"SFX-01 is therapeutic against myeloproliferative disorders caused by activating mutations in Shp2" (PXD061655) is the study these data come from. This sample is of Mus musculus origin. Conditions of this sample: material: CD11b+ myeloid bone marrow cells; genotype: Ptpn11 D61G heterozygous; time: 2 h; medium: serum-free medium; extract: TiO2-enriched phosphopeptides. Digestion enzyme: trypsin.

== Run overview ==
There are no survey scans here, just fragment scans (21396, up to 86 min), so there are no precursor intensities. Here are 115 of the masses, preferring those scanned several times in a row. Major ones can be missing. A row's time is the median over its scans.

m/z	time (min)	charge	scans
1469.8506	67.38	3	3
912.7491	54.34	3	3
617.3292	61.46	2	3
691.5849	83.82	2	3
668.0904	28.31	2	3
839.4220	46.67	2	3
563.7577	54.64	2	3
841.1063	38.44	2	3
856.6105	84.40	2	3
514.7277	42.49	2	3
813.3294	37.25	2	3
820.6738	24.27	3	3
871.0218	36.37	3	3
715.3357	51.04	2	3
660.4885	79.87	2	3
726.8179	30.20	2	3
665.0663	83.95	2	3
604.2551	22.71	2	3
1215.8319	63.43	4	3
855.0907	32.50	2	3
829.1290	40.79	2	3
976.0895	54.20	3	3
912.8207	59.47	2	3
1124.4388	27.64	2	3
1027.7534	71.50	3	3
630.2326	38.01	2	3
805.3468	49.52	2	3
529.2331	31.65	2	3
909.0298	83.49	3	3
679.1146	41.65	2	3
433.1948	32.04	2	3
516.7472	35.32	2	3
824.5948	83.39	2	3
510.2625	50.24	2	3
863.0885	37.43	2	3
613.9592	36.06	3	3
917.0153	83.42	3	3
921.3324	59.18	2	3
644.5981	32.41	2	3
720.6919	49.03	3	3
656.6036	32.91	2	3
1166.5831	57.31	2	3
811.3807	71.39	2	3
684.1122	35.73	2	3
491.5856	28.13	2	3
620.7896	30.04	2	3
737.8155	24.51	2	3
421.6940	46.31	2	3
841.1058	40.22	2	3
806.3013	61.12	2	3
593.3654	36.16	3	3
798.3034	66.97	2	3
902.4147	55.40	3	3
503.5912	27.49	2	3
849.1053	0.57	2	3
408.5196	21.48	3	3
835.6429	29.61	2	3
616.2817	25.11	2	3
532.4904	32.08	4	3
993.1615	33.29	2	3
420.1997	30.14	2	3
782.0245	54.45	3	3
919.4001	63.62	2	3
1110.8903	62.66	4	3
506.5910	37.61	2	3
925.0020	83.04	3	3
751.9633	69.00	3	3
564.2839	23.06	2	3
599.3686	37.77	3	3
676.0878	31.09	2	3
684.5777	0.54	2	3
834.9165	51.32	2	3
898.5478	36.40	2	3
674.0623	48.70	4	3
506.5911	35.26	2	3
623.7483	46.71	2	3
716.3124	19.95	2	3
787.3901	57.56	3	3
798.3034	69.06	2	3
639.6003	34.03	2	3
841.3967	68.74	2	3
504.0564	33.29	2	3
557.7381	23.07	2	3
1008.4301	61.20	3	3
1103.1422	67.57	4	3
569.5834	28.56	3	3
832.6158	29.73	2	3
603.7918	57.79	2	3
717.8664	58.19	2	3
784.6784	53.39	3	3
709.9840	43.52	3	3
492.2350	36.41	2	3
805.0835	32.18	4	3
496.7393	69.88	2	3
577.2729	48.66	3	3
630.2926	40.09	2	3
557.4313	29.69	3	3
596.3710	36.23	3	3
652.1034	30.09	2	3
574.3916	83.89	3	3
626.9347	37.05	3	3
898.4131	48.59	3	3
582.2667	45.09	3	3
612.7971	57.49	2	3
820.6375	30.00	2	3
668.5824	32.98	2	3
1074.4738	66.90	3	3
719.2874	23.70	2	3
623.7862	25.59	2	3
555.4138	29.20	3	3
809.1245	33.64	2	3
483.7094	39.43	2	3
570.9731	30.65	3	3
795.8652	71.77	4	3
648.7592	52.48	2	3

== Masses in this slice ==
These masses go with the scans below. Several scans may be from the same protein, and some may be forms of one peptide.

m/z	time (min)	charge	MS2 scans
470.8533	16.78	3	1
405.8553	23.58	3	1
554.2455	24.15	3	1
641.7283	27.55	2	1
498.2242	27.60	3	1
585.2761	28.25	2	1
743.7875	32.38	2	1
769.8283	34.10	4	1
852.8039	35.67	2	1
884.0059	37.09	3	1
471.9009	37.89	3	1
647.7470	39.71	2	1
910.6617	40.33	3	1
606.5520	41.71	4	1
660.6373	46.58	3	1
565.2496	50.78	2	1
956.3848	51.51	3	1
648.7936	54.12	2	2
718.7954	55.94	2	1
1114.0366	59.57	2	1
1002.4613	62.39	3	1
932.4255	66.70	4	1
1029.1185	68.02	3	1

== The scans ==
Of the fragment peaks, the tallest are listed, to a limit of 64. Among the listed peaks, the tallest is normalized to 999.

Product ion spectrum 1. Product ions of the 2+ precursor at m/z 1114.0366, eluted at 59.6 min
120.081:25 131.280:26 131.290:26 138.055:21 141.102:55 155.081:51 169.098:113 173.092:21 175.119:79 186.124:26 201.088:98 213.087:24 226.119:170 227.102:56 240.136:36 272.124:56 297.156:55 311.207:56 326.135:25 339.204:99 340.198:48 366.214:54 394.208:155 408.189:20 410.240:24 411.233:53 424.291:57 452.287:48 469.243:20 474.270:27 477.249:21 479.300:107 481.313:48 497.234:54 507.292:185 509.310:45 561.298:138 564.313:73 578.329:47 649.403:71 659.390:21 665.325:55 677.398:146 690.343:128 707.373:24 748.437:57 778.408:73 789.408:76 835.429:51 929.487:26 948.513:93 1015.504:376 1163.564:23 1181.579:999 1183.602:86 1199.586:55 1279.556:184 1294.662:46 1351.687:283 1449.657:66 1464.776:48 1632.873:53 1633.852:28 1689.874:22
Fragment ions:
175.119 y1 +R
474.270 y4 +GLE
561.298 y5 +S
690.343 y6 +E
789.408 y7 +V
1015.504 y9 +PE
1279.556 y11 +PS[Phospho]
1449.657 y13 +GL
201.088 b2 +AE
272.124 b3 +A
497.234 b6 +PAG
665.325 b8 +PA
778.408 b9 +L
835.429 b10 +G
948.513 b11 +L
1181.579 y11-H3PO4
1294.662 y12-H3PO4
1351.687 y13-H3PO4
1464.776 y14-H3PO4
1689.874 y17-H3PO4
929.487 y19-H3PO4++
173.092 a2
469.243 a6
141.102 int. AP-CO
155.081 int. GP
169.098 int. AP
226.119 int. PAG
227.102 int. PE
240.136 int. APA
297.156 int. APAG
339.204 int. GPAL
394.208 int. PAGPA
452.287 int. PALGL
507.292 int. PAGPAL
Proposed sequence: AEAPAGPALGLPS[Phospho]PEVESGLER, high, 99%

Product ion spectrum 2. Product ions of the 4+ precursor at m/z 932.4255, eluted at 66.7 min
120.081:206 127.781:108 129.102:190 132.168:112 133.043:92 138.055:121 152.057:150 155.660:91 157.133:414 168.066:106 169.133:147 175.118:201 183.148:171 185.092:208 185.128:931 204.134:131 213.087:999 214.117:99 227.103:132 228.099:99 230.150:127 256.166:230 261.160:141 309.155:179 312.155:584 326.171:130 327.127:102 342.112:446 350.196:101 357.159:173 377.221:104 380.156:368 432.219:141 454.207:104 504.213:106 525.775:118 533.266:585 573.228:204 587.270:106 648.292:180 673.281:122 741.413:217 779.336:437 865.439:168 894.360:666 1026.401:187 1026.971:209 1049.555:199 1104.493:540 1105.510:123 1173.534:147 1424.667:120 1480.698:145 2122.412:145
Fragment ions:
175.118 y1 +R
432.219 y3 +QE
533.266 y4 +T
648.292 y5 +D
779.336 y6 +M
894.360 y7 +D
1104.493 y9 +PI
185.128 b2 +LA
256.166 b3 +A
741.413 b7
1480.698 y13-H3PO4
1049.555 b10-H2O
525.775 b10-NH3++
157.133 a2
185.092 int. PS
213.087 int. PD
227.103 int. EP
312.155 int. VPD
326.171 int. PID
673.281 int. PIDMDT
120.081 immonium F
Proposed sequence: LAALKDEPQTVPDVPSFGDS[Phospho]PPLS[Phospho]PIDMDTQER at M+1, low, 50%; or LAALKDEPQT[Phospho]VPDVPSFGDSPPLS[Phospho]PIDMDTQER at M+1, very low, 25%; or LAALKDEPQTVPDVPS[Phospho]FGDSPPLS[Phospho]PIDMDTQER at M+1, very low, 15%

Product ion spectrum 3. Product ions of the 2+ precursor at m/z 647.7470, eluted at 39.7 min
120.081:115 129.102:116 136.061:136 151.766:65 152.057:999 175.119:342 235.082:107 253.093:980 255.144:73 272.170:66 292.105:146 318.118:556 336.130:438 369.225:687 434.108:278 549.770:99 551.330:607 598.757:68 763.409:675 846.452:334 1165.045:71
Fragment ions:
175.119 y1 +R
272.170 y2 +P
369.225 y3 +P
253.093 b2 +HD
434.108 b3 +T[Phospho]
255.144 y2-NH3
551.330 y5-H3PO4
763.409 y7-H3PO4
235.082 b2-H2O
336.130 b3-H3PO4
598.757 precursor-H3PO4++
Proposed sequence: HDT[Phospho]PDLS[Phospho]PPR, high, 99%

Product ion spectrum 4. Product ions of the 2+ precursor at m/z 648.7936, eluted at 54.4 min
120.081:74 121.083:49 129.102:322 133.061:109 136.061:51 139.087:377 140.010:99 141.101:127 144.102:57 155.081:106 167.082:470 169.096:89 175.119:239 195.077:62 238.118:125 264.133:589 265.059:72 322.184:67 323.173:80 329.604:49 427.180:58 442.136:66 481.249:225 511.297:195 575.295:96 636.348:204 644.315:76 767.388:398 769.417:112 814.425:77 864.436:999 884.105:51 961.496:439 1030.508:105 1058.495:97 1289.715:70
Fragment ions:
175.119 y1 +R
322.184 y2 +F
636.348 y5 +SQV
767.388 y6 +M
864.436 y7 +P
961.496 y8 +P
481.249 y8++
169.096 b2 +AP
1030.508 y9-H3PO4
238.118 b3-H3PO4
141.101 a2
265.059 int. PS[Phospho]
120.081 immonium F
Proposed sequence: APS[Phospho]PPMSQVFR, high, 99%

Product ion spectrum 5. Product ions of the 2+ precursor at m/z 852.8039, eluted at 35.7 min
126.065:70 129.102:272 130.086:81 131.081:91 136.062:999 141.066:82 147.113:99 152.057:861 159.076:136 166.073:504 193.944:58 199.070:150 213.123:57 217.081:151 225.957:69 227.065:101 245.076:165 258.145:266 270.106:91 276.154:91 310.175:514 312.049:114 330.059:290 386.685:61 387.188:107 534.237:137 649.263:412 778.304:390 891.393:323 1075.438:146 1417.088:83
Fragment ions:
147.113 y1 +K
276.154 y2 +E
534.237 y4 +EE
649.263 y5 +D
778.304 y6 +E
891.393 y7 +L
159.076 b2 +AS
129.102 y1-H2O
130.086 y1-NH3
258.145 y2-H2O
387.188 y3-H2O
1075.438 y9-H3PO4
141.066 b2-H2O
270.106 b3-H2O
131.081 a2
Proposed sequence: ASEDES[Phospho]DLEDEEEK, high, 98%

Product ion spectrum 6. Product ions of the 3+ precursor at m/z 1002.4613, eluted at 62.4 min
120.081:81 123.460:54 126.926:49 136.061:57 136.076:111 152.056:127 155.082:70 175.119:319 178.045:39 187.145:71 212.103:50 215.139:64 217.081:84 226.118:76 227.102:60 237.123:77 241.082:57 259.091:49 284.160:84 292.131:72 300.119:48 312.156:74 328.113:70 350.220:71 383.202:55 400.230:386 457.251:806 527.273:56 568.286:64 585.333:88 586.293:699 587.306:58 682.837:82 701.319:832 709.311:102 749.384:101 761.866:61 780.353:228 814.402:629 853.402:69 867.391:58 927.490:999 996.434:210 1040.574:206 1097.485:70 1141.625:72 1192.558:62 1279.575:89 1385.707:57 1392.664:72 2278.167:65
Fragment ions:
175.119 y1 +R
400.230 y3 +PQ
457.251 y4 +G
586.293 y5 +E
701.319 y6 +D
814.402 y7 +L
927.490 y8 +L
1040.574 y9 +I
1141.625 y10 +T
1385.707 y12 +ED
350.220 b3 +VLH
709.311 b6 +DED
780.353 b7 +A
867.391 b8 +S
996.434 b9 +E
1097.485 b10 +T
383.202 y3-NH3
568.286 y5-H2O
1192.558 b11-H2O
1279.575 b12-H3PO4
1392.664 b13-H3PO4
155.082 int. GP
187.145 int. TL-CO
215.139 int. TL
217.081 int. SE
226.118 int. PQ
241.082 int. EE-H2O
259.091 int. EE
Proposed sequence: VLHDEDASETLS[Phospho]LEEDTILLDEGPQR at M+1, fairly high, 85%; or VLHDEDASET[Phospho]LSLEEDTILLDEGPQR at M+1, very low, 10%

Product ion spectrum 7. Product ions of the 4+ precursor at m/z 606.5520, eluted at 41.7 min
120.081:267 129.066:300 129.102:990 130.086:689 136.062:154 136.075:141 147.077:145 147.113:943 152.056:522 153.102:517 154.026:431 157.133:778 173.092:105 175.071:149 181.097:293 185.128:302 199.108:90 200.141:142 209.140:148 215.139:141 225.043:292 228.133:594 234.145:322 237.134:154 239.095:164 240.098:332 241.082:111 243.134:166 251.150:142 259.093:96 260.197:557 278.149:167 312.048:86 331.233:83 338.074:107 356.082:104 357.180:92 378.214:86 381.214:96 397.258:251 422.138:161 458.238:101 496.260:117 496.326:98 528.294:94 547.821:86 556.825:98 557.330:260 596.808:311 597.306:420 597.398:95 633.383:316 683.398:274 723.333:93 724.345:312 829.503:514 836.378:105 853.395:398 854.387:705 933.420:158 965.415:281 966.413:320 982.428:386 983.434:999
Fragment ions:
147.113 y1 +K
260.197 y2 +I
397.258 y3 +H
496.326 y4 +V
633.383 y5 +H
829.503 y7 +PV
175.071 b2 +SS
356.082 b3 +T[Phospho]
129.102 y1-H2O
130.086 y1-NH3
338.074 b3-H2O
147.077 a2
683.398 int. PLHVHV
Proposed sequence: SST[Phospho]PPLHVHVDENTPVHVHIK, low, 55%; or SSTPPLHVHVDENT[Phospho]PVHVHIK, very low, 30%

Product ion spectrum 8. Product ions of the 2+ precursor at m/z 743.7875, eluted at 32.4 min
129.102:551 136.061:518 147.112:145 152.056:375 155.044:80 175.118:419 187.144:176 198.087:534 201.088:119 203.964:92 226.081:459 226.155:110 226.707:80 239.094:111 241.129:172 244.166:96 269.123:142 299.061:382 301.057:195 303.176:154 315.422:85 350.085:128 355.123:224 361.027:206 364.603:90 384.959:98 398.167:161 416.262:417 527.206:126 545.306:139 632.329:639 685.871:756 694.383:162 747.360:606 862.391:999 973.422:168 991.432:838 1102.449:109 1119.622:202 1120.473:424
Fragment ions:
175.118 y1 +R
303.176 y2 +Q
416.262 y3 +L
545.306 y4 +E
632.329 y5 +S
747.360 y6 +D
862.391 y7 +D
991.432 y8 +E
1120.473 y9 +E
973.422 y8-H2O
1102.449 y9-H2O
198.087 b3-H3PO4
269.123 b4-H3PO4
398.167 b5-H3PO4
527.206 b6-H3PO4
201.088 int. AE
Proposed sequence: AS[Phospho]GAEEDDSELQR, high, 99%

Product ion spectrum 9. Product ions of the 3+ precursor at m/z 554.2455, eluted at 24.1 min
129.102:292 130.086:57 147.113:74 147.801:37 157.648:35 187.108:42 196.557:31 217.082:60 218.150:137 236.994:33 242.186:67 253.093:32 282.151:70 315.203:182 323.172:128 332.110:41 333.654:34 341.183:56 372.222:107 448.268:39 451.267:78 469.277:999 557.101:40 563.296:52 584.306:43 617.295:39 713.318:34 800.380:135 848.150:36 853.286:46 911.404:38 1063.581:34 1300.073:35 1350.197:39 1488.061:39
Fragment ions:
147.113 y1 +K
218.150 y2 +A
315.203 y3 +P
372.222 y4 +G
469.277 y5 +P
584.306 y6 +D
800.380 y8 +SE
242.186 b2 +KL
129.102 y1-H2O
130.086 y1-NH3
911.404 y9-H2O
448.268 b4-H3PO4
563.296 b5-H3PO4
282.151 b5-H3PO4++
217.082 int. ES
253.093 int. HD
323.172 int. PGPA
332.110 int. SED
Proposed sequence: KLS[Phospho]HDAESEDPGPAK, high, 99%

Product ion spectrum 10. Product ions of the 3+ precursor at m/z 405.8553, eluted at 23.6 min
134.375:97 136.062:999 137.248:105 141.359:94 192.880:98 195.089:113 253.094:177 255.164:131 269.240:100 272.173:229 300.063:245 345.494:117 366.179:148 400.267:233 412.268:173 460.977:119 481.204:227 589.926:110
Fragment ions:
400.267 y3 +PRK
253.094 b2 +HD
366.179 b3 +L
481.204 b4 +D
Proposed sequence: HDLDAS[Phospho]PPRK, fairly high, 90%

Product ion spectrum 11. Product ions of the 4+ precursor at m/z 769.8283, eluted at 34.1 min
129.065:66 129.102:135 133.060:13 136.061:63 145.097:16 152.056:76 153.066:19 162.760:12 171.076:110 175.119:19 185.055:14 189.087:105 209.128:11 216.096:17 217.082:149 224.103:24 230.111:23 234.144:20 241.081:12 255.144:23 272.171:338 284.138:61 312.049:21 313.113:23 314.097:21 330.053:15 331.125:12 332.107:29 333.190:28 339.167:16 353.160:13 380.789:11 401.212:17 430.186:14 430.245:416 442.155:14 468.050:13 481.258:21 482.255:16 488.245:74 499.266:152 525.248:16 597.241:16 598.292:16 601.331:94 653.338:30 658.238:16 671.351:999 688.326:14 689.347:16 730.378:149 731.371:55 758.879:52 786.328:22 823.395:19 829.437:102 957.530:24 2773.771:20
Fragment ions:
175.119 y1 +R
272.171 y2 +P
401.212 y3 +E
488.245 y4 +S
601.331 y5 +L
730.378 y6 +E
829.437 y7 +V
957.530 y8 +K
758.879 y13++
823.395 y14++ +E
217.082 b2 +TD
332.107 b3 +D
255.144 y2-NH3
314.097 b3-H2O
658.238 b6-H3PO4
786.328 b7-H3PO4
189.087 a2
313.113 int. DSQ-H2O
331.125 int. DSQ
Proposed sequence: TDDS[Phospho]QEKTDDSQETQDSQKVELSEPR at M+1, medium, 75%; or TDDSQEKTDDS[Phospho]QETQDSQKVELSEPR at M+1, very low, 15%; or TDDSQEKT[Phospho]DDSQETQDSQKVELSEPR at M+1, very low, 5%

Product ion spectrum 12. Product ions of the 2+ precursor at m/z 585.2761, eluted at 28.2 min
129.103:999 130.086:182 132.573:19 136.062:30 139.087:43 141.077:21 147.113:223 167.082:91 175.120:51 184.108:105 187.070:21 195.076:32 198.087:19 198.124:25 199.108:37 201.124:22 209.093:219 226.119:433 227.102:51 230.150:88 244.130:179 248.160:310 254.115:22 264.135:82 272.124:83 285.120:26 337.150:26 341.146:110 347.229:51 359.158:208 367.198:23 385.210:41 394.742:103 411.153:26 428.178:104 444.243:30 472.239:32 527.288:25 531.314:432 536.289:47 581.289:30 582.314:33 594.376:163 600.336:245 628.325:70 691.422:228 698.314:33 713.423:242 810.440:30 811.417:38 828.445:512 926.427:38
Fragment ions:
147.113 y1 +K
248.160 y2 +T
347.229 y3 +V
531.314 y5 +PS
698.314 y6 +S[Phospho]
926.427 y8 +DI
244.130 b2 +DK
359.158 b3 +D
472.239 b4 +I
129.103 y1-H2O
130.086 y1-NH3
230.150 y2-H2O
600.336 y6-H3PO4
713.423 y7-H3PO4
828.445 y8-H3PO4
226.119 b2-H2O
227.102 b2-NH3
341.146 b3-H2O
444.243 a4
536.289 precursor-H3PO4++
201.124 int. VT
385.210 int. PSVT
Proposed sequence: DKDIS[Phospho]PSVTK, high, 99%

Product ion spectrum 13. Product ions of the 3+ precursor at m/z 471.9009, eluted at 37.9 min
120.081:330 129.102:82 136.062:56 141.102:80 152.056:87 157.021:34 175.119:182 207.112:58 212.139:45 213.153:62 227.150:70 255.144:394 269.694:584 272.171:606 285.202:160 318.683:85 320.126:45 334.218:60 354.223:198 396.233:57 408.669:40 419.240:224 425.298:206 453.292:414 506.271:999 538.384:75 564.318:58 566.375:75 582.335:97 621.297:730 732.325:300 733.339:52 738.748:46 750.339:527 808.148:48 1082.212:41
Fragment ions:
175.119 y1 +R
272.171 y2 +P
419.240 y3 +F
506.271 y4 +S
621.297 y5 +D
750.339 y6 +E
285.202 b2 +RK
255.144 y2-NH3
732.325 y6-H2O
354.223 b3-H3PO4
453.292 b4-H3PO4
227.150 b4-H3PO4++
566.375 b5-H3PO4
120.081 immonium F
Proposed sequence: RKS[Phospho]VLEDSFPR, high, 99%

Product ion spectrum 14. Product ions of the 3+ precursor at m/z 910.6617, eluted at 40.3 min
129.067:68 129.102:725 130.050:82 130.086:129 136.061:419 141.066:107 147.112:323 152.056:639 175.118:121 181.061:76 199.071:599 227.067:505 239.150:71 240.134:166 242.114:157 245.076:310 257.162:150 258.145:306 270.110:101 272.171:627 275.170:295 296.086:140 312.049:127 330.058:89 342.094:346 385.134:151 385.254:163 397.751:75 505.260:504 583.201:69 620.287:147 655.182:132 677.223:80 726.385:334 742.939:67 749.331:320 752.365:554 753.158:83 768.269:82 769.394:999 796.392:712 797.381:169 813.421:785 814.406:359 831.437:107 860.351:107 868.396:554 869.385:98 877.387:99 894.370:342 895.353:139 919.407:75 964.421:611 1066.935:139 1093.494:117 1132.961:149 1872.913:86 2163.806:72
Fragment ions:
147.112 y1 +K
275.170 y2 +Q
505.260 y4 +TE
620.287 y5 +D
749.331 y6 +E
877.387 y7 +Q
964.421 y8 +S
129.102 y1-H2O
130.086 y1-NH3
257.162 y2-H2O
258.145 y2-NH3
1132.961 y19-H3PO4++
141.066 b2-H3PO4
270.110 b3-H3PO4
385.134 b4-H3PO4
Proposed sequence: AS[Phospho]EDES[Phospho]DLEDEEEKSQEDTEQK, fairly high, 90%

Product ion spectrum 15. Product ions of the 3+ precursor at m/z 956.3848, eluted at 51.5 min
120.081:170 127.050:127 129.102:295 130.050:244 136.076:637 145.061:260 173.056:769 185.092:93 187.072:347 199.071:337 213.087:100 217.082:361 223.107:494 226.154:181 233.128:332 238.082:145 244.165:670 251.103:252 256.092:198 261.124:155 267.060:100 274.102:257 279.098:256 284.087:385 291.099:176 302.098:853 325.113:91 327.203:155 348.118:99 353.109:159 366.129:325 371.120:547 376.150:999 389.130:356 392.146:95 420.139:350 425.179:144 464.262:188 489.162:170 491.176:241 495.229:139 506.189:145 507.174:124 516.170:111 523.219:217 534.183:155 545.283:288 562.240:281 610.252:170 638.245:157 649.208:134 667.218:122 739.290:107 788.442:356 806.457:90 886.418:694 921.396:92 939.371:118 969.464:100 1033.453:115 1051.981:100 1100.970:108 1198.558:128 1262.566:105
Fragment ions:
244.165 y2 +PK
425.179 y3 +T[Phospho]
562.240 y4 +H
886.418 y7 +PQV
1033.453 y8 +M[Oxidation]
1262.566 y10 +TQ
1100.970 y18++
173.056 b2 +DG
302.098 b3 +E
389.130 b4 +S
667.218 b6 +YD
129.102 y1-H2O
226.154 y2-H2O
327.203 y3-H3PO4
464.262 y4-H3PO4
788.442 y7-H3PO4
1198.558 y10-CH4SO
1051.981 y18-H3PO4++
284.087 b3-H2O
371.120 b4-H2O
534.183 b5-H2O
649.208 b6-H2O
145.061 a2
274.102 a3
185.092 int. DP-CO
187.072 int. GE
199.071 int. ES-H2O
213.087 int. DP
217.082 int. ES
223.107 int. SY-CO
233.128 int. PY-CO
251.103 int. SY
261.124 int. PY
279.098 int. YD
348.118 int. SYD-H2O
366.129 int. SYD
376.150 int. YDP
491.176 int. DPYD
506.189 int. ETQM[Oxidation]
523.219 int. PYDF
610.252 int. PYDFS
739.290 int. PYDFSE
120.081 immonium F
136.076 immonium Y
Proposed sequence: DGESYDPYDFSEAETQM[Oxidation]PQVHT[Phospho]PK, fairly high, 90%

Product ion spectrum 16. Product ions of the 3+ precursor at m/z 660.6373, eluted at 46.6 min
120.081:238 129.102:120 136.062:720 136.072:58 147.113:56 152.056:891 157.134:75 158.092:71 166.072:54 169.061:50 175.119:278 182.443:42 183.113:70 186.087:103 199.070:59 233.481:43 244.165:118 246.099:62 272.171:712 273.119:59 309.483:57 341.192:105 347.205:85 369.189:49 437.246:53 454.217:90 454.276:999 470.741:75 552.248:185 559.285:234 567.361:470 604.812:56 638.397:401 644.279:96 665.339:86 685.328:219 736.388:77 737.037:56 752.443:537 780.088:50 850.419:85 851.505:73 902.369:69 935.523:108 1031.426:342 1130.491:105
Fragment ions:
175.119 y1 +R
272.171 y2 +P
552.248 y4 +LS[Phospho]
665.339 y5 +I
736.388 y6 +A
850.419 y7 +N
273.119 b3 +SGQ
644.279 b6 +SFH
902.369 b9 +GNS
1031.426 b10 +E
1130.491 b11 +V
158.092 y1-NH3
341.192 y3-H3PO4
454.276 y4-H3PO4
567.361 y5-H3PO4
638.397 y6-H3PO4
752.443 y7-H3PO4
851.505 y8-H3PO4
186.087 int. GQ
120.081 immonium F
Proposed sequence: SGQSFHGNSEVNAILS[Phospho]PR, high, 99%

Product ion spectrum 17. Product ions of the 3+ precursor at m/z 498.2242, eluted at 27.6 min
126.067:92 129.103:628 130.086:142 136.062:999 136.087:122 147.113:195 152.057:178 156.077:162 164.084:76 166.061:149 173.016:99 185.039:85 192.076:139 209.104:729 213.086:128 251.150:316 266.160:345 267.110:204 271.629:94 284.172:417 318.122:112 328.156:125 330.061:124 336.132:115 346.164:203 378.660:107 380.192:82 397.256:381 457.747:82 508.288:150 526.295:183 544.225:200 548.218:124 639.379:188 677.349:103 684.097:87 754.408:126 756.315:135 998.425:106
Fragment ions:
147.113 y1 +K
284.172 y2 +H
397.256 y3 +L
526.295 y4 +E
639.379 y5 +L
754.408 y6 +D
209.104 b2 +AH
346.164 b3 +H
129.103 y1-H2O
130.086 y1-NH3
266.160 y2-H2O
508.288 y4-H2O
328.156 b3-H2O
544.225 b5-H3PO4
756.315 b7-H3PO4
378.660 b7-H3PO4++
998.425 b9-H3PO4
213.086 int. PD
251.150 int. LH
267.110 int. HE
380.192 int. ELH
Proposed sequence: AHHES[Phospho]PDLELHK, high, 99%

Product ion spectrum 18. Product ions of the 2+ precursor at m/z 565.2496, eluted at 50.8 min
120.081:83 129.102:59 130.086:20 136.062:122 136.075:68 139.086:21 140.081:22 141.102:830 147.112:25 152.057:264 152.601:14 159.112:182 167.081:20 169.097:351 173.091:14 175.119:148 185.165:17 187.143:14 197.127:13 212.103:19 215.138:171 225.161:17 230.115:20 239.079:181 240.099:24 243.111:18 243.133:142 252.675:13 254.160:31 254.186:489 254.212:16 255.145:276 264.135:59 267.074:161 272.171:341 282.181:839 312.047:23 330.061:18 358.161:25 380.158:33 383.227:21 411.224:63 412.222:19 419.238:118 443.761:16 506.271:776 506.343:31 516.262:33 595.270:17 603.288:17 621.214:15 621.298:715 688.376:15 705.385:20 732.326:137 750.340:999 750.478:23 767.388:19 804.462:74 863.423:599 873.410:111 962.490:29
Relative to scan 13, this peptide measures about 284.20 Da lighter. The peaks in common include that scan's y1, y2, y3, y4, y5 and y6.
Fragment ions:
175.119 y1 +R
272.171 y2 +P
419.238 y3 +F
506.271 y4 +S
621.298 y5 +D
750.340 y6 +E
863.423 y7 +L
962.490 y8 +V
267.074 b2 +S[Phospho]V
380.158 b3 +L
254.160 y2-H2O
255.145 y2-NH3
603.288 y5-H2O
732.326 y6-H2O
169.097 b2-H3PO4
282.181 b3-H3PO4
411.224 b4-H3PO4
239.079 a2
516.262 precursor-H3PO4++
215.138 int. LE-CO
243.133 int. LE
358.161 int. LED
120.081 immonium F
Proposed sequence: S[Phospho]VLEDSFPR, high, 99%

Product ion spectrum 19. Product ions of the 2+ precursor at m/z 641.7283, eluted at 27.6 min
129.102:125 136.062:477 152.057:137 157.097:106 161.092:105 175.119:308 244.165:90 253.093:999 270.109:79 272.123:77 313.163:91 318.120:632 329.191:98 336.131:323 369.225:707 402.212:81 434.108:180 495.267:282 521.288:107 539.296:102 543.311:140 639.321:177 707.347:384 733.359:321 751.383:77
Fragment ions:
175.119 y1 +R
369.225 y3 +PP
253.093 b2 +HD
434.108 b3 +T[Phospho]
539.296 y5-H3PO4
751.383 y7-H3PO4
336.131 b3-H3PO4
Proposed sequence: HDT[Phospho]PDTS[Phospho]PPR, fairly high, 90%; or HDT[Phospho]PDT[Phospho]SPPR, very low, 5%

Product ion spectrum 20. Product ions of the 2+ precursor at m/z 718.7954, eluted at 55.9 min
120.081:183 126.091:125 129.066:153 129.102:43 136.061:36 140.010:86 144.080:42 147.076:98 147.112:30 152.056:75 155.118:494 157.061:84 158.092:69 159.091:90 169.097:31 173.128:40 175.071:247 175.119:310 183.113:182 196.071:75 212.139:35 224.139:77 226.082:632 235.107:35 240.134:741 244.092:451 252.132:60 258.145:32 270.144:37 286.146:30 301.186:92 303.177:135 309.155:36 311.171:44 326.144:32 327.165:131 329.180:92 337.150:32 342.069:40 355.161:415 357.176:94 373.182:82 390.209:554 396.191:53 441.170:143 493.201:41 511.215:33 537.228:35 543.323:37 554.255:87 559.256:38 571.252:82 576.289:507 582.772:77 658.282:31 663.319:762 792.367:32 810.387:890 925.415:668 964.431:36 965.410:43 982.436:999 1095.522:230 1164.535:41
Fragment ions:
175.119 y1 +R
303.177 y2 +Q
390.209 y3 +S
576.289 y4 +W
663.319 y5 +S
810.387 y6 +F
925.415 y7 +D
982.436 y8 +G
1095.522 y9 +L
175.071 b2 +SS
342.069 b3 +S[Phospho]
158.092 y1-NH3
373.182 y3-NH3
559.256 y4-NH3
964.431 y8-H2O
965.410 y8-NH3
1164.535 y10-H3PO4
582.772 y10-H3PO4++
157.061 b2-H2O
244.092 b3-H3PO4
357.176 b4-H3PO4
147.076 a2
235.107 int. FS
120.081 immonium F
159.091 immonium W
Proposed sequence: SSS[Phospho]LGDFSWSQR, high, 98%

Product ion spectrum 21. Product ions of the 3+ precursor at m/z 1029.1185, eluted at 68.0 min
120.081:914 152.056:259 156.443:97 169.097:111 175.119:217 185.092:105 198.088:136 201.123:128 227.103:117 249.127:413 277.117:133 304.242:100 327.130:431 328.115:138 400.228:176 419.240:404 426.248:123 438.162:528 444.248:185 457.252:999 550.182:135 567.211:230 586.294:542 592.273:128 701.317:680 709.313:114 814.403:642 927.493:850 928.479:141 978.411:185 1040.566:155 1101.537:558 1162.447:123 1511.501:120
Fragment ions:
175.119 y1 +R
400.228 y3 +PQ
457.252 y4 +G
586.294 y5 +E
701.317 y6 +D
814.403 y7 +L
927.493 y8 +L
1040.566 y9 +I
709.313 b6
978.411 b9-H3PO4
Proposed sequence: VLHDEDAS[Phospho]ETLS[Phospho]LEEDTILLDEGPQR at M+1, low, 45%; or VLHDEDAS[Phospho]ET[Phospho]LSLEEDTILLDEGPQR at M+1, very low, 15%; or VLHDEDASET[Phospho]LS[Phospho]LEEDTILLDEGPQR at M+1, very low, 10%; or VLHDEDAS[Phospho]ETLSLEEDT[Phospho]ILLDEGPQR at M+1, very low, 10%

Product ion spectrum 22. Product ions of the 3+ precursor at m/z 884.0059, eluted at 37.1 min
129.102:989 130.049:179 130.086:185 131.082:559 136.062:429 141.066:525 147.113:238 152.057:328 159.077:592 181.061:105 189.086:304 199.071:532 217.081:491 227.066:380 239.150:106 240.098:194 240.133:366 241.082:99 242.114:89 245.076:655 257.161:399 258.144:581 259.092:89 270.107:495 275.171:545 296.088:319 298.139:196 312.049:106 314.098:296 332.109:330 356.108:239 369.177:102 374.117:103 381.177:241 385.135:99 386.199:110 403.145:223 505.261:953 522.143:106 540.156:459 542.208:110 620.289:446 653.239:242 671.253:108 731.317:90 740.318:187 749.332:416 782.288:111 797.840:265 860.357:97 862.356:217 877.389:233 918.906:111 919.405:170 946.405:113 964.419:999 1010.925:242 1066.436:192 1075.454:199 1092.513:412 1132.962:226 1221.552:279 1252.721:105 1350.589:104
Against scan 14, the neutral mass is about 79.97 Da lighter. Recurring here: scan 14's y1, y2, y4, y5, y6, y7 and y8.
Fragment ions:
147.113 y1 +K
275.171 y2 +Q
505.261 y4 +TE
620.289 y5 +D
749.332 y6 +E
877.389 y7 +Q
964.419 y8 +S
1092.513 y9 +K
1221.552 y10 +E
1350.589 y11 +E
740.318 y12++ +E
797.840 y13++ +D
862.356 y14++ +E
918.906 y15++ +L
159.077 b2 +AS
403.145 b4 +ED
129.102 y1-H2O
130.086 y1-NH3
257.161 y2-H2O
258.144 y2-NH3
386.199 y3-H2O
731.317 y6-H2O
860.357 y7-NH3
946.405 y8-H2O
1010.925 y17-H3PO4++
1075.454 y18-H3PO4++
1132.962 y19-H3PO4++
141.066 b2-H2O
270.107 b3-H2O
385.135 b4-H2O
131.082 a2
189.086 int. SE-CO
199.071 int. SE-H2O
217.081 int. SE
227.066 int. ED-H2O
241.082 int. EE-H2O
245.076 int. ED
259.092 int. EE
314.098 int. SED-H2O
332.109 int. SED
356.108 int. EDE-H2O
374.117 int. EDE
919.405 y15++ iso1
Proposed sequence: ASEDES[Phospho]DLEDEEEKSQEDTEQK, high, 99%

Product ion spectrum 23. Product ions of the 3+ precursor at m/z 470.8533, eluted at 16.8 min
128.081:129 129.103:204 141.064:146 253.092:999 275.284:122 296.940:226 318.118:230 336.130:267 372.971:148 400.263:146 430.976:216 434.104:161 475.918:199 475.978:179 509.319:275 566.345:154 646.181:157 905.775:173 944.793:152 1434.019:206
Fragment ions:
400.263 y3 +PRK
253.092 b2 +HD
434.104 b3 +T[Phospho]
646.181 b5 +PD
129.103 y1-H2O
566.345 y5-H3PO4
336.130 b3-H3PO4
Proposed sequence: HDT[Phospho]PDTS[Phospho]PPRK, fairly high, 90%; or HDTPDT[Phospho]S[Phospho]PPRK, very low, 5%

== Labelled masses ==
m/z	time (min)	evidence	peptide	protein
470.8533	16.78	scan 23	HDT[Phospho]PDTS[Phospho]PPRK (site uncertain)	Bud13
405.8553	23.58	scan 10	HDLDAS[Phospho]PPRK	Bud13
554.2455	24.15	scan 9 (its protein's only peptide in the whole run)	KLS[Phospho]HDAESEDPGPAK	Rreb1 (rests on one peptide)
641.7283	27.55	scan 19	HDT[Phospho]PDTS[Phospho]PPR (site uncertain)	Bud13
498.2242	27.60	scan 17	AHHES[Phospho]PDLELHK	Bud13
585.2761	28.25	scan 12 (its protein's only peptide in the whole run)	DKDIS[Phospho]PSVTK	Rybp (rests on one peptide)
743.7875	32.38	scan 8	AS[Phospho]GAEEDDSELQR	Ncbp3
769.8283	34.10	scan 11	TDDS[Phospho]QEKTDDSQETQDSQKVELSEPR at M+1 (site uncertain)	Mcm3
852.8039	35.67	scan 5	ASEDES[Phospho]DLEDEEEK	Mcm3
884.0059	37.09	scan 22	ASEDES[Phospho]DLEDEEEKSQEDTEQK	Mcm3
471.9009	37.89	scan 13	RKS[Phospho]VLEDSFPR	Ifnar2
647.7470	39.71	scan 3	HDT[Phospho]PDLS[Phospho]PPR	Bud13
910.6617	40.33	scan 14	AS[Phospho]EDES[Phospho]DLEDEEEKSQEDTEQK	Mcm3
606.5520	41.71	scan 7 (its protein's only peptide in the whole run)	SST[Phospho]PPLHVHVDENTPVHVHIK (site uncertain)	Outer dense fiber protein 2 (Q2QF28) (rests on one peptide)
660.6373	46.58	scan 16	SGQSFHGNSEVNAILS[Phospho]PR	Pum2
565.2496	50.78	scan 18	S[Phospho]VLEDSFPR	Ifnar2
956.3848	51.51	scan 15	DGESYDPYDFSEAETQM[Oxidation]PQVHT[Phospho]PK	Mcm3
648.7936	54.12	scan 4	APS[Phospho]PPMSQVFR	Eif4enif1
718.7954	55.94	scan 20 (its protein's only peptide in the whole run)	SSS[Phospho]LGDFSWSQR	Cytip (rests on one peptide)
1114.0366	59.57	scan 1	AEAPAGPALGLPS[Phospho]PEVESGLER	Ncbp3
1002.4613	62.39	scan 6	VLHDEDASETLS[Phospho]LEEDTILLDEGPQR at M+1 (site uncertain)	Ifnar2
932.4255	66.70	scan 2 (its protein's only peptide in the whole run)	LAALKDEPQTVPDVPSFGDS[Phospho]PPLS[Phospho]PIDMDTQER at M+1 (site uncertain)	Jund (rests on one peptide)
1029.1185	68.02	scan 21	VLHDEDAS[Phospho]ETLS[Phospho]LEEDTILLDEGPQR at M+1 (only a guess)	Ifnar2, if the peptide is right

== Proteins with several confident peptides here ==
- Scans 1 and 8: 2 peptides of Nuclear cap-binding protein subunit 3 (Ncbp3, Q8BZR9). These scans cover residues 13-34 and 562-574 of its 615 residues.
- Scans 3, 10, 17, 19 and 23: 5 peptides of BUD13 homolog (Bud13, Q8R149). These scans cover residues 129-139, 194-203, 233-242 and 293-304 of its 637 residues.
- Scans 5, 11, 14, 15 and 22: 4 peptides of DNA replication licensing factor MCM3 (Mcm3, P25206). These scans cover residues 667-688 and 698-747 of its 812 residues.
- Scans 6, 13 and 18: 3 peptides of Interferon alpha/beta receptor 2 (Ifnar2, O35664). These scans cover residues 401-411 and 437-462 of its 513 residues. Scan 21 may belong here too.